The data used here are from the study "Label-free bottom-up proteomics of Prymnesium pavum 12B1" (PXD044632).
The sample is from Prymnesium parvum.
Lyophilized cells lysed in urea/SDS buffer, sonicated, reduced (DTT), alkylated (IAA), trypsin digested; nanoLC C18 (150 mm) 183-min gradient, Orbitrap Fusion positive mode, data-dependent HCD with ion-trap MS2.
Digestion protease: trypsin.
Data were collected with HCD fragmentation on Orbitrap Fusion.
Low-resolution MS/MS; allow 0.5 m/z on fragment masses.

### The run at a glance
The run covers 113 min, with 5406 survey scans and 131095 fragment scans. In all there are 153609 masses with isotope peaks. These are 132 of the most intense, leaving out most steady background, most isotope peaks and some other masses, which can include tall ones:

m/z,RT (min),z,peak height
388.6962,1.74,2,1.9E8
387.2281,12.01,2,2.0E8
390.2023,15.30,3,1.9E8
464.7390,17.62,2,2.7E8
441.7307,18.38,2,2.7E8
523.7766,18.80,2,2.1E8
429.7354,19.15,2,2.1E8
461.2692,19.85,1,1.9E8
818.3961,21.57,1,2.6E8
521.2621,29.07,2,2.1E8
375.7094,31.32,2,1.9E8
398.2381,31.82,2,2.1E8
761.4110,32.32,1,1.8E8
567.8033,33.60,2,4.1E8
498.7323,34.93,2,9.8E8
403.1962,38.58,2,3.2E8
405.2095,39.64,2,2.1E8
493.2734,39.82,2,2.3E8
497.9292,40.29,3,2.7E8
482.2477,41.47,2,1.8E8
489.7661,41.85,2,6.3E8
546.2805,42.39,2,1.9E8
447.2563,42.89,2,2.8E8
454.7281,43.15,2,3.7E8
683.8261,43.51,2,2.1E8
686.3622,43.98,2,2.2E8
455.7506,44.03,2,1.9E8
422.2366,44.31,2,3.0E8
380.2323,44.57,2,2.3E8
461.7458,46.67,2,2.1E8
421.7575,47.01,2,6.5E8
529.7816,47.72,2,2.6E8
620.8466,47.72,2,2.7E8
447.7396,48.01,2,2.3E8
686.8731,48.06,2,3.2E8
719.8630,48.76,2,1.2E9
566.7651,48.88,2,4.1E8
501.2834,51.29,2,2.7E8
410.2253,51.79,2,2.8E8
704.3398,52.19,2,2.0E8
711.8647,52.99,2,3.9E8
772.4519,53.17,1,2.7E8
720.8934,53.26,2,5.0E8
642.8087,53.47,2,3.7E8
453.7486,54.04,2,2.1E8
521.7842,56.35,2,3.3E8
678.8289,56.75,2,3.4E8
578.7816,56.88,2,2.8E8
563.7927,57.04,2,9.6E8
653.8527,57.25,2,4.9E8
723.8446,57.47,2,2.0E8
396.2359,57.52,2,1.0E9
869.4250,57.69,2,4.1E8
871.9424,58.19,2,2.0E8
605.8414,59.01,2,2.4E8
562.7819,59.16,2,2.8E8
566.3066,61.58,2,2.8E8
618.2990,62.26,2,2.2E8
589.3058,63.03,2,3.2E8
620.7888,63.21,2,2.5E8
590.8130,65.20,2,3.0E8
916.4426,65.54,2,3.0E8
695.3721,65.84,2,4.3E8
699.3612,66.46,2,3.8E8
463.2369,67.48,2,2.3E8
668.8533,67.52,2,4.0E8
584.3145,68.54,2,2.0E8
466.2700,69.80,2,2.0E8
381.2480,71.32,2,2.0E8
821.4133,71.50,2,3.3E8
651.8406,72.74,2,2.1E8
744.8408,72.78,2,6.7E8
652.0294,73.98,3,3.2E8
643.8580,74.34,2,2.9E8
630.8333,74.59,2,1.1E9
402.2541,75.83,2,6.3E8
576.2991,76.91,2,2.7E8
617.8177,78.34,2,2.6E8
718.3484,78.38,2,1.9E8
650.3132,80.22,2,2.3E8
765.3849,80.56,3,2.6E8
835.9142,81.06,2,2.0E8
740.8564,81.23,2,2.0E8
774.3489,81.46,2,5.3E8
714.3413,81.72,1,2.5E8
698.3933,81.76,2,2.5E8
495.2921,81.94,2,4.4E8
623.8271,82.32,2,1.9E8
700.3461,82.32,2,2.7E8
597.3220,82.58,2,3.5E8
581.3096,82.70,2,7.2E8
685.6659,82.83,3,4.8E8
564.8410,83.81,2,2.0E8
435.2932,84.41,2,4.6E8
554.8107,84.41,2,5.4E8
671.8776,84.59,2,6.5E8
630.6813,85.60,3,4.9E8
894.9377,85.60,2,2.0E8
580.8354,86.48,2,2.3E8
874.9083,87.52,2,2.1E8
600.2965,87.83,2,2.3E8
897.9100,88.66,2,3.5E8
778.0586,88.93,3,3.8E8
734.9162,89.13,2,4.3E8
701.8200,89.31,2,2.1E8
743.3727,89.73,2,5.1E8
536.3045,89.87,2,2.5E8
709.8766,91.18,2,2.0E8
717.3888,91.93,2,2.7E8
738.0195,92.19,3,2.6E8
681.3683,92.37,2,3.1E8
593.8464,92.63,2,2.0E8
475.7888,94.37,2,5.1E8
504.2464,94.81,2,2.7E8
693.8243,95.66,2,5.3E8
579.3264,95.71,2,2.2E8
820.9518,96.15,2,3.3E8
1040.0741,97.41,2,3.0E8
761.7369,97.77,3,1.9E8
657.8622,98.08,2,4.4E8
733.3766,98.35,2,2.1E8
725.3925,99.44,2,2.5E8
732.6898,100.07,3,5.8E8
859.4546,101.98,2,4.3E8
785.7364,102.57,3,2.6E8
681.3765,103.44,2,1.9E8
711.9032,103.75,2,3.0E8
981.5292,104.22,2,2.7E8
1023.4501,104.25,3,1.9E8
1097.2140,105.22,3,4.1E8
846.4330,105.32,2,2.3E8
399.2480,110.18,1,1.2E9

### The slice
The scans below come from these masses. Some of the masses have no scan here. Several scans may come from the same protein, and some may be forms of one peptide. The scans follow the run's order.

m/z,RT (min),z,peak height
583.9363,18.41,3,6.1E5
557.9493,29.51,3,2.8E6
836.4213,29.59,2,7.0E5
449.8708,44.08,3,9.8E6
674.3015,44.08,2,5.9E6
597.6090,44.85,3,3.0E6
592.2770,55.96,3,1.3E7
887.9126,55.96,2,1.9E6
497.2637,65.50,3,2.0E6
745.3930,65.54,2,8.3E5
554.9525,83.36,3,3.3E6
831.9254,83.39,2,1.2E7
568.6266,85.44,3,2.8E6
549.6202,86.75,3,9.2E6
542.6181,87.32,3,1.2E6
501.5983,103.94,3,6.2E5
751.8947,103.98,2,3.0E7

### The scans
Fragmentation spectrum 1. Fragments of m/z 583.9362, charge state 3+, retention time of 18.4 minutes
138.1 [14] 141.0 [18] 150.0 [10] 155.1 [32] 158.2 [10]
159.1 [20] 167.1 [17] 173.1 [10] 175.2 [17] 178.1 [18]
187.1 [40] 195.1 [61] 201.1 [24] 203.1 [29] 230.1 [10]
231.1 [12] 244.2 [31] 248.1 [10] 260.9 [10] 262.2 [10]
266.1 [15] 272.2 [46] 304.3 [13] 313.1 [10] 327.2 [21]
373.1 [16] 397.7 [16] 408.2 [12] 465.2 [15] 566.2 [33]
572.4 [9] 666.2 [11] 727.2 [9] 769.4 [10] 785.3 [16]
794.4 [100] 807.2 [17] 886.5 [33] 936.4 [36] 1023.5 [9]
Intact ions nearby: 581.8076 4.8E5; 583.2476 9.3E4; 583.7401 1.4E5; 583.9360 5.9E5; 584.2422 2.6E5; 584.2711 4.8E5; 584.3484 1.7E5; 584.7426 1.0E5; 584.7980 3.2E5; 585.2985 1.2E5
Plausible peptides: {"GHAEFNAHTQQQEPR": 0.99}
Protein: MHD domain-containing protein (AB1Y20_016692, A0AB34IBF9)
Peak annotations:
138.1 [14][?] 141.0 [18][?] 150.0 [10][?] 155.1 [32][?] 158.2 [10][y1-NH3]
159.1 [20][?] 167.1 [17][a2] 173.1 [10][?] 175.2 [17][y1] 178.1 [18][?]
187.1 [40][?] 195.1 [61][b2] 201.1 [24][y3^2] 203.1 [29][?] 230.1 [10][?]
231.1 [12][?] 244.2 [31][?] 248.1 [10][b3-H2O] 260.9 [10][?] 262.2 [10][?]
266.1 [15][b3] 272.2 [46][y2] 304.3 [13][?] 313.1 [10][?] 327.2 [21][?]
373.1 [16][?] 397.7 [16][?] 408.2 [12][b11^3] 465.2 [15][?] 566.2 [33][?]
572.4 [9][?] 666.2 [11][?] 727.2 [9][b7] 769.4 [10][y13-H2O^2] 785.3 [16][y6]
794.4 [100][?] 807.2 [17][?] 886.5 [33][y7] 936.4 [36][?] 1023.5 [9][y8]

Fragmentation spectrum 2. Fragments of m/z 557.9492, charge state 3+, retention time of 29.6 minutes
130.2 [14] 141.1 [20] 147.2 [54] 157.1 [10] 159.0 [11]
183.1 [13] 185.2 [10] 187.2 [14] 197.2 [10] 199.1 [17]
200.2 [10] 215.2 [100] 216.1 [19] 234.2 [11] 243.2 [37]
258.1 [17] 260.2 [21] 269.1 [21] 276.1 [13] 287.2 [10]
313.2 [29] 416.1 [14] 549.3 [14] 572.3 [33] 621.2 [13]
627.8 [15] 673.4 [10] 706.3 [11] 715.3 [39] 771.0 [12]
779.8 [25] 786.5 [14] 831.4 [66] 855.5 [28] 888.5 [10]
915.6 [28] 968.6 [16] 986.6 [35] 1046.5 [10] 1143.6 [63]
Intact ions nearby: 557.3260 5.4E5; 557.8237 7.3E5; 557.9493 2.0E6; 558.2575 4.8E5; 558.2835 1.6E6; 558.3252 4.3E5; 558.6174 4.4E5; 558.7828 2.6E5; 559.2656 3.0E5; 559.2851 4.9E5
Plausible peptides: {"LEGTQPSKPLSEEEK": 0.99}
Protein: Uncharacterized protein (AB1Y20_011270, A0AB34IP31)
Peak annotations:
130.2 [14][?] 141.1 [20][?] 147.2 [54][y1] 157.1 [10][?] 159.0 [11][?]
183.1 [13][?] 185.2 [10][?] 187.2 [14][?] 197.2 [10][?] 199.1 [17][?]
200.2 [10][?] 215.2 [100][a2] 216.1 [19][?] 234.2 [11][?] 243.2 [37][b2]
258.1 [17][y2-H2O] 260.2 [21][?] 269.1 [21][?] 276.1 [13][y2] 287.2 [10][?]
313.2 [29][?] 416.1 [14][y7^2] 549.3 [14][?] 572.3 [33][y10^2] 621.2 [13][y5]
627.8 [15][?] 673.4 [10][?] 706.3 [11][?] 715.3 [39][y13^2] 771.0 [12][y14-H2O^2]
779.8 [25][y14^2] 786.5 [14][?] 831.4 [66][y7] 855.5 [28][?] 888.5 [10][?]
915.6 [28][?] 968.6 [16][?] 986.6 [35][?] 1046.5 [10][y9] 1143.6 [63][y10]

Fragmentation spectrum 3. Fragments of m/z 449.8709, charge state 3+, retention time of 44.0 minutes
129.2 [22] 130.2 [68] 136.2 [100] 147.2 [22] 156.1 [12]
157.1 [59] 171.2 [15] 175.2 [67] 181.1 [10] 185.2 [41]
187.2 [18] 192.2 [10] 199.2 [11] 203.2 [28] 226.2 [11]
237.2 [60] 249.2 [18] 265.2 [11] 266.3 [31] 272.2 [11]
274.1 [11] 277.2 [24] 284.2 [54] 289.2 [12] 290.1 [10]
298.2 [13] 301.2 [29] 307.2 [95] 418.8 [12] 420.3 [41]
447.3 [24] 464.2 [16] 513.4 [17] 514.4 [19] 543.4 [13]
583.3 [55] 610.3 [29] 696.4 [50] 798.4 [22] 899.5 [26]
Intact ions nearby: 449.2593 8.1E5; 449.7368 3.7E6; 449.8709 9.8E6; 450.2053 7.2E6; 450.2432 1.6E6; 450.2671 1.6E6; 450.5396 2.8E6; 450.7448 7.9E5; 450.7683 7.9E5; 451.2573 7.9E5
Plausible peptides: {"SPTYTGMYYHK": 0.99}
Protein: Uncharacterized protein (AB1Y20_001295, A0AB34K7E0)
Peak annotations:
129.2 [22][y1-H2O] 130.2 [68][y1-NH3] 136.2 [100][imm(Y)] 147.2 [22][y1] 156.1 [12][?]
157.1 [59][a2] 171.2 [15][?] 175.2 [67][?] 181.1 [10][?] 185.2 [41][b2]
187.2 [18][?] 192.2 [10][?] 199.2 [11][?] 203.2 [28][?] 226.2 [11][?]
237.2 [60][?] 249.2 [18][?] 265.2 [11][?] 266.3 [31][y2-H2O] 272.2 [11][?]
274.1 [11][?] 277.2 [24][?] 284.2 [54][y2] 289.2 [12][?] 290.1 [10][?]
298.2 [13][?] 301.2 [29][?] 307.2 [95][?] 418.8 [12][?] 420.3 [41][?]
447.3 [24][y3] 464.2 [16][?] 513.4 [17][?] 514.4 [19][?] 543.4 [13][?]
583.3 [55][?] 610.3 [29][y4] 696.4 [50][?] 798.4 [22][y6] 899.5 [26][y7]

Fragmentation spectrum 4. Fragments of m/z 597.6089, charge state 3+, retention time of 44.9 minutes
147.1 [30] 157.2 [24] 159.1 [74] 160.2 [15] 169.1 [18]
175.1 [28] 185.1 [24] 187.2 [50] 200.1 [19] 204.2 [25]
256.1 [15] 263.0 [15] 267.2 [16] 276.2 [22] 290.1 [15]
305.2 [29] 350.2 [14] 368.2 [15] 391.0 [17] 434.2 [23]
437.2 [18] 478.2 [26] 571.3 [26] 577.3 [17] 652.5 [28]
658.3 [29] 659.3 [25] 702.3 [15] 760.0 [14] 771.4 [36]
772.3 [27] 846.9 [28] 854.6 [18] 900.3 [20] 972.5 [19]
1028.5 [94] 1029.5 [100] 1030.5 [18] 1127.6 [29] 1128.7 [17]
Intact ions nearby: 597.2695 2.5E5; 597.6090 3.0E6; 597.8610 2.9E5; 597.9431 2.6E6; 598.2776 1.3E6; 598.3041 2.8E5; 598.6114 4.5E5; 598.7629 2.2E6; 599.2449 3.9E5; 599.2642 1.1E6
Plausible peptides: {"VSSDM[Oxidation]QVGAELSHETGK": 0.99}
Protein: Uncharacterized protein (AB1Y20_001295, A0AB34K7E0)
Peak annotations:
147.1 [30][y1] 157.2 [24][?] 159.1 [74][a2] 160.2 [15][?] 169.1 [18][b2-H2O]
175.1 [28][?] 185.1 [24][?] 187.2 [50][b2] 200.1 [19][?] 204.2 [25][y2]
256.1 [15][b3-H2O] 263.0 [15][?] 267.2 [16][?] 276.2 [22][?] 290.1 [15][?]
305.2 [29][y3] 350.2 [14][?] 368.2 [15][?] 391.0 [17][?] 434.2 [23][y4]
437.2 [18][b9-H2O^2] 478.2 [26][?] 571.3 [26][y5] 577.3 [17][?] 652.5 [28][?]
658.3 [29][y6] 659.3 [25][?] 702.3 [15][y13^2] 760.0 [14][?] 771.4 [36][y7]
772.3 [27][?] 846.9 [28][?] 854.6 [18][?] 900.3 [20][y8] 972.5 [19][?]
1028.5 [94][y10] 1029.5 [100][?] 1030.5 [18][?] 1127.6 [29][y11] 1128.7 [17][y11+i]

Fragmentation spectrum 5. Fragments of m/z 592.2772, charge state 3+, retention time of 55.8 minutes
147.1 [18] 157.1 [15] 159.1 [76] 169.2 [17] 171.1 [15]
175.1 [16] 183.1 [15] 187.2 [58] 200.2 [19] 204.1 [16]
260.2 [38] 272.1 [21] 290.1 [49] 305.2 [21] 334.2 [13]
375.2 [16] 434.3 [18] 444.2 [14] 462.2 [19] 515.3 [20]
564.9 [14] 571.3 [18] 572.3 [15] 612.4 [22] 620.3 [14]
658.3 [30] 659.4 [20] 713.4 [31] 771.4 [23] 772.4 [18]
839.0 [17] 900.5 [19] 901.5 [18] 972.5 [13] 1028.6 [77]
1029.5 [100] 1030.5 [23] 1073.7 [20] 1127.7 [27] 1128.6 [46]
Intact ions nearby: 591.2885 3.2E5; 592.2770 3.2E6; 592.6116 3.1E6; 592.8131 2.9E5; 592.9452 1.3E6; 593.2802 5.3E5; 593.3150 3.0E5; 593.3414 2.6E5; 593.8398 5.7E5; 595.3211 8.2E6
Relative to scan 4, the neutral mass is about 16.00 Da lighter. Shared peaks include that scan's y3, y4, y5, y6, y7, y8, y10 and y11.
Plausible peptides: {"VSSDMQVGAELSHETGK": 0.99}
Protein: Uncharacterized protein (AB1Y20_001295, A0AB34K7E0)
Peak annotations:
147.1 [18][y1] 157.1 [15][?] 159.1 [76][a2] 169.2 [17][b2-H2O] 171.1 [15][?]
175.1 [16][?] 183.1 [15][?] 187.2 [58][b2] 200.2 [19][?] 204.1 [16][y2]
260.2 [38][?] 272.1 [21][?] 290.1 [49][?] 305.2 [21][y3] 334.2 [13][?]
375.2 [16][?] 434.3 [18][y4] 444.2 [14][?] 462.2 [19][?] 515.3 [20][?]
564.9 [14][?] 571.3 [18][y5] 572.3 [15][?] 612.4 [22][?] 620.3 [14][a6]
658.3 [30][y6] 659.4 [20][?] 713.4 [31][?] 771.4 [23][y7] 772.4 [18][?]
839.0 [17][?] 900.5 [19][y8] 901.5 [18][?] 972.5 [13][?] 1028.6 [77][y10]
1029.5 [100][?] 1030.5 [23][?] 1073.7 [20][?] 1127.7 [27][y11] 1128.6 [46][?]

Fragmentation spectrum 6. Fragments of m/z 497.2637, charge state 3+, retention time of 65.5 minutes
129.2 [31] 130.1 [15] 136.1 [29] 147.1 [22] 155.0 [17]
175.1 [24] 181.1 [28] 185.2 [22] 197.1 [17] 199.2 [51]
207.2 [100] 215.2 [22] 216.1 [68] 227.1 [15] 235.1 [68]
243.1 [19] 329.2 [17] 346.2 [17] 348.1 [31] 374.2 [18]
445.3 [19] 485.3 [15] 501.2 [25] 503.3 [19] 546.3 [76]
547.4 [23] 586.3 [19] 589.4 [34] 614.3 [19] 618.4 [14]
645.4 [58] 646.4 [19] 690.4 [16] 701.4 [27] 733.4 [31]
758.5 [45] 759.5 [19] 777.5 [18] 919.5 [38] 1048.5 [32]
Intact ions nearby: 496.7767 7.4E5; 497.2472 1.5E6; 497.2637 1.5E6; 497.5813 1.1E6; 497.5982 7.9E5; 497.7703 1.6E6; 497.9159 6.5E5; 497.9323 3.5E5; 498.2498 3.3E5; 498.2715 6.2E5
Plausible peptides: {"SQIIESVDDSLKR": 0.99}
Protein: NADP-dependent oxidoreductase domain-containing protein (AB1Y20_006314, A0AB34J1X5)
Peak annotations:
129.2 [31][?] 130.1 [15][?] 136.1 [29][?] 147.1 [22][?] 155.0 [17][?]
175.1 [24][y1] 181.1 [28][?] 185.2 [22][?] 197.1 [17][?] 199.2 [51][?]
207.2 [100][?] 215.2 [22][?] 216.1 [68][b2] 227.1 [15][?] 235.1 [68][?]
243.1 [19][?] 329.2 [17][b3] 346.2 [17][?] 348.1 [31][?] 374.2 [18][?]
445.3 [19][?] 485.3 [15][b9-H2O^2 or y4-H2O] 501.2 [25][?] 503.3 [19][y4] 546.3 [76][?]
547.4 [23][?] 586.3 [19][?] 589.4 [34][?] 614.3 [19][?] 618.4 [14][y5]
645.4 [58][?] 646.4 [19][?] 690.4 [16][?] 701.4 [27][?] 733.4 [31][y6]
758.5 [45][?] 759.5 [19][?] 777.5 [18][?] 919.5 [38][y8] 1048.5 [32][y9]

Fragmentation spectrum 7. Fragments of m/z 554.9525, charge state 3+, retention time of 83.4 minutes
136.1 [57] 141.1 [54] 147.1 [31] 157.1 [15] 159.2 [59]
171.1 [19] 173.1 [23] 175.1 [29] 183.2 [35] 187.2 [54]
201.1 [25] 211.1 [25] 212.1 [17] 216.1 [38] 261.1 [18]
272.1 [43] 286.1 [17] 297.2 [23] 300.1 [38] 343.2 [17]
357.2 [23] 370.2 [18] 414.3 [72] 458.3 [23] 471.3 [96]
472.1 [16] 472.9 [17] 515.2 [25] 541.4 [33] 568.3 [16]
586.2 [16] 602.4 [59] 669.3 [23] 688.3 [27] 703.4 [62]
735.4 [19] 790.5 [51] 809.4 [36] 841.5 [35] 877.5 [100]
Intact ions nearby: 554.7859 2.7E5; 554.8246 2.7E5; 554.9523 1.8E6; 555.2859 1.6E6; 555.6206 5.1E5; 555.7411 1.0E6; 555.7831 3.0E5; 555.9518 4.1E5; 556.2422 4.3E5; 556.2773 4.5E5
Plausible peptides: {"LWNTATVSSTMGPGIK": 0.99}
Protein: Ribosomal protein (AB1Y20_022200, A0AB34JFN0)
Peak annotations:
136.1 [57][?] 141.1 [54][?] 147.1 [31][y1] 157.1 [15][?] 159.2 [59][imm(W)]
171.1 [19][?] 173.1 [23][?] 175.1 [29][?] 183.2 [35][?] 187.2 [54][?]
201.1 [25][?] 211.1 [25][?] 212.1 [17][?] 216.1 [38][?] 261.1 [18][?]
272.1 [43][a2] 286.1 [17][?] 297.2 [23][?] 300.1 [38][b2] 343.2 [17][?]
357.2 [23][?] 370.2 [18][?] 414.3 [72][y4 or b3] 458.3 [23][?] 471.3 [96][y5]
472.1 [16][y5+i] 472.9 [17][?] 515.2 [25][b4] 541.4 [33][?] 568.3 [16][b5-H2O]
586.2 [16][b5] 602.4 [59][y6] 669.3 [23][b6-H2O] 688.3 [27][?] 703.4 [62][y7]
735.4 [19][?] 790.5 [51][y8] 809.4 [36][?] 841.5 [35][?] 877.5 [100][y9]

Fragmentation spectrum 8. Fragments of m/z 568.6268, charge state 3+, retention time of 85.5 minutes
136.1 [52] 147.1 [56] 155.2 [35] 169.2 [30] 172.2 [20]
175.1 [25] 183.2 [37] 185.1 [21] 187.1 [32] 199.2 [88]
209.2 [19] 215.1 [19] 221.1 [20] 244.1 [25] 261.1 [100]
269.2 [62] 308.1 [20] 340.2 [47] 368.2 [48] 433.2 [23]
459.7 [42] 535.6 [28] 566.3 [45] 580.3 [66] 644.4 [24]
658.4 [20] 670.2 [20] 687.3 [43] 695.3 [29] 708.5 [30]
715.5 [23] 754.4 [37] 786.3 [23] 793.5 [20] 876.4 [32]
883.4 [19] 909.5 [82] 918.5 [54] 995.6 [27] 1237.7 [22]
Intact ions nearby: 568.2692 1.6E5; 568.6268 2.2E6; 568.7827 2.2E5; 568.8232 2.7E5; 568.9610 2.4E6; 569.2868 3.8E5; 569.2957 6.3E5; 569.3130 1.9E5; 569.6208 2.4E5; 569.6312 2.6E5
Plausible peptides: {"VPGNVGFDPLKFGDNK": 0.99}
Protein: Light-harvesting complex protein (AB1Y20_000956, A0AB34K6U6)
Peak annotations:
136.1 [52][?] 147.1 [56][y1] 155.2 [35][?] 169.2 [30][a2] 172.2 [20][?]
175.1 [25][?] 183.2 [37][?] 185.1 [21][?] 187.1 [32][?] 199.2 [88][?]
209.2 [19][?] 215.1 [19][?] 221.1 [20][?] 244.1 [25][y2-NH3] 261.1 [100][y2]
269.2 [62][?] 308.1 [20][?] 340.2 [47][?] 368.2 [48][b4] 433.2 [23][y4]
459.7 [42][y8^2] 535.6 [28][y15^3] 566.3 [45][?] 580.3 [66][y5] 644.4 [24][?]
658.4 [20][?] 670.2 [20][?] 687.3 [43][?] 695.3 [29][?] 708.5 [30][y6]
715.5 [23][?] 754.4 [37][y14^2] 786.3 [23][b8] 793.5 [20][?] 876.4 [32][?]
883.4 [19][b9] 909.5 [82][?] 918.5 [54][y8] 995.6 [27][?] 1237.7 [22][y11]

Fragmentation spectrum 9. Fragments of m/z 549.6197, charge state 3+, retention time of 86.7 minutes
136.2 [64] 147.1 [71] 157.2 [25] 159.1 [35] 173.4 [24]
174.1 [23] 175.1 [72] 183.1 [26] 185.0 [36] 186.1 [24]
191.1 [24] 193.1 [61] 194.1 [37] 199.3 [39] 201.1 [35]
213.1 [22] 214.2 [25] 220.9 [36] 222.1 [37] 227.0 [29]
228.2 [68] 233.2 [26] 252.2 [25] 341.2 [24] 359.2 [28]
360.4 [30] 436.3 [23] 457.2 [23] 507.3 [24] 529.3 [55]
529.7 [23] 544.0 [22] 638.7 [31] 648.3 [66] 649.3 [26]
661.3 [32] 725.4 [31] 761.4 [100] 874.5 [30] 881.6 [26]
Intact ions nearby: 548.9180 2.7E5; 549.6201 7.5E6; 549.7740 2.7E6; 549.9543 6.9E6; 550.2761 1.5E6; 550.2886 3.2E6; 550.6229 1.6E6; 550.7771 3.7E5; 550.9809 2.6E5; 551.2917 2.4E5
Plausible peptides: none found

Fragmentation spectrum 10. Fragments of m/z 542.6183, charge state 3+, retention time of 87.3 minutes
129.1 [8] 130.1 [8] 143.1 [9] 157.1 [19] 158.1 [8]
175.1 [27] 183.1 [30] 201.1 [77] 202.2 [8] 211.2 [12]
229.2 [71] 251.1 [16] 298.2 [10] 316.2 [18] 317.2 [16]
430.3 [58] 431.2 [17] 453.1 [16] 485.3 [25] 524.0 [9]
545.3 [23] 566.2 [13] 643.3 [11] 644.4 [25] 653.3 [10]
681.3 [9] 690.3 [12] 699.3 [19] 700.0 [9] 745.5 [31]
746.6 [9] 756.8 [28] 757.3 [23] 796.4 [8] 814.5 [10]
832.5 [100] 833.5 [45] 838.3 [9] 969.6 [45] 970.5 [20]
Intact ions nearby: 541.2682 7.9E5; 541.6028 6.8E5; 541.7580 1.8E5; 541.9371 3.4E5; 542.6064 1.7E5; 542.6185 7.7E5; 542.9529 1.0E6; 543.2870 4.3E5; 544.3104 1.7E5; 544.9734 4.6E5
Plausible peptides: {"LDLSDLHSTVDIAAR": 0.99}
Protein: t-SNARE coiled-coil homology domain-containing protein (AB1Y20_023741, A0AB34JH47)
Peak annotations:
129.1 [8][?] 130.1 [8][?] 143.1 [9][?] 157.1 [19][y1-H2O] 158.1 [8][?]
175.1 [27][y1] 183.1 [30][?] 201.1 [77][a2] 202.2 [8][?] 211.2 [12][b2-H2O]
229.2 [71][b2] 251.1 [16][?] 298.2 [10][?] 316.2 [18][?] 317.2 [16][y3]
430.3 [58][y4] 431.2 [17][y4+i] 453.1 [16][?] 485.3 [25][y9^2] 524.0 [9][?]
545.3 [23][y5] 566.2 [13][?] 643.3 [11][y12^2] 644.4 [25][y6] 653.3 [10][?]
681.3 [9][?] 690.3 [12][?] 699.3 [19][y13^2] 700.0 [9][?] 745.5 [31][y7]
746.6 [9][y7+i] 756.8 [28][y14^2] 757.3 [23][?] 796.4 [8][?] 814.5 [10][y8-H2O]
832.5 [100][y8] 833.5 [45][y8+i] 838.3 [9][?] 969.6 [45][y9] 970.5 [20][y9+i]

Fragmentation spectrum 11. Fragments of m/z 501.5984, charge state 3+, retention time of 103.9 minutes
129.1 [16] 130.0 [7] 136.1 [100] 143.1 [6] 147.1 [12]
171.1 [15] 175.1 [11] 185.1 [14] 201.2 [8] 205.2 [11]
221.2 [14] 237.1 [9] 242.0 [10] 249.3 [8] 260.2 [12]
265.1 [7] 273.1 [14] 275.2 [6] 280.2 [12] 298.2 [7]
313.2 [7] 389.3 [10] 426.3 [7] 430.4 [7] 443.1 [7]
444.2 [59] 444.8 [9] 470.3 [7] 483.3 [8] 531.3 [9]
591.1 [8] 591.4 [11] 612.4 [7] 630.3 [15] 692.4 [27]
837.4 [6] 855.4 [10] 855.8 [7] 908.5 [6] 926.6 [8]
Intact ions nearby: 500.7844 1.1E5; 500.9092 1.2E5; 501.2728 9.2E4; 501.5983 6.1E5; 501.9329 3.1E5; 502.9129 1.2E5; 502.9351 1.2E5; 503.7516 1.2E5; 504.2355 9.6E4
Plausible peptides: {"FGLSTAAYTFPSLK": 0.99}
Protein: Altered inheritance of mitochondria protein 24, mitochondrial (AB1Y20_002566, A0AB34J9F1)
Peak annotations:
129.1 [16][y1-H2O] 130.0 [7][?] 136.1 [100][imm(Y)] 143.1 [6][?] 147.1 [12][y1]
171.1 [15][?] 175.1 [11][?] 185.1 [14][?] 201.2 [8][?] 205.2 [11][b2]
221.2 [14][?] 237.1 [9][?] 242.0 [10][?] 249.3 [8][?] 260.2 [12][y2]
265.1 [7][?] 273.1 [14][?] 275.2 [6][?] 280.2 [12][?] 298.2 [7][?]
313.2 [7][?] 389.3 [10][?] 426.3 [7][y4-H2O] 430.4 [7][?] 443.1 [7][?]
444.2 [59][y4] 444.8 [9][?] 470.3 [7][?] 483.3 [8][?] 531.3 [9][?]
591.1 [8][?] 591.4 [11][y5] 612.4 [7][?] 630.3 [15][b7-H2O] 692.4 [27][y6]
837.4 [6][y7-H2O] 855.4 [10][y7] 855.8 [7][?] 908.5 [6][y8-H2O] 926.6 [8][y8]

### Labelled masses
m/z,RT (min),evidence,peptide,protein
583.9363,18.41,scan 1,GHAEFNAHTQQQEPR,MHD domain-containing protein (A0AB34IBF9)
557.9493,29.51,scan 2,LEGTQPSKPLSEEEK,Uncharacterized protein (A0AB34IP31)
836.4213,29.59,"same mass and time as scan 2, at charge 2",LEGTQPSKPLSEEEK,Uncharacterized protein (A0AB34IP31)
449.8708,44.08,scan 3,SPTYTGMYYHK,Uncharacterized protein (A0AB34K7E0)
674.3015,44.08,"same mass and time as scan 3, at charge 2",SPTYTGMYYHK,Uncharacterized protein (A0AB34K7E0)
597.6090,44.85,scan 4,VSSDM[Oxidation]QVGAELSHETGK,Uncharacterized protein (A0AB34K7E0)
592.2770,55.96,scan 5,VSSDMQVGAELSHETGK,Uncharacterized protein (A0AB34K7E0)
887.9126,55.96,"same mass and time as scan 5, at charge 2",VSSDMQVGAELSHETGK,Uncharacterized protein (A0AB34K7E0)
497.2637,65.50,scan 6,SQIIESVDDSLKR,NADP-dependent oxidoreductase domain-containing protein (A0AB34J1X5)
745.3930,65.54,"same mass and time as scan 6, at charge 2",SQIIESVDDSLKR,NADP-dependent oxidoreductase domain-containing protein (A0AB34J1X5)
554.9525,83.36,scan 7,LWNTATVSSTMGPGIK,Ribosomal protein (A0AB34JFN0)
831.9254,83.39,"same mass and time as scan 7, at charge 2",LWNTATVSSTMGPGIK,Ribosomal protein (A0AB34JFN0)
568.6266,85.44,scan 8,VPGNVGFDPLKFGDNK,Light-harvesting complex protein (A0AB34K6U6)
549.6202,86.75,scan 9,no label,-
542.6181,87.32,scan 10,LDLSDLHSTVDIAAR,t-SNARE coiled-coil homology domain-containing protein (A0AB34JH47)
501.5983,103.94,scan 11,FGLSTAAYTFPSLK,"Altered inheritance of mitochondria protein 24, mitochondrial (A0AB34J9F1)"
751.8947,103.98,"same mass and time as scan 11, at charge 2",FGLSTAAYTFPSLK,"Altered inheritance of mitochondria protein 24, mitochondrial (A0AB34J9F1)"

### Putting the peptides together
- Scans 3, 4 and 5: 2 peptides of Uncharacterized protein (AB1Y20_001295, A0AB34K7E0). These scans cover residues 269-296 of its 364 residues.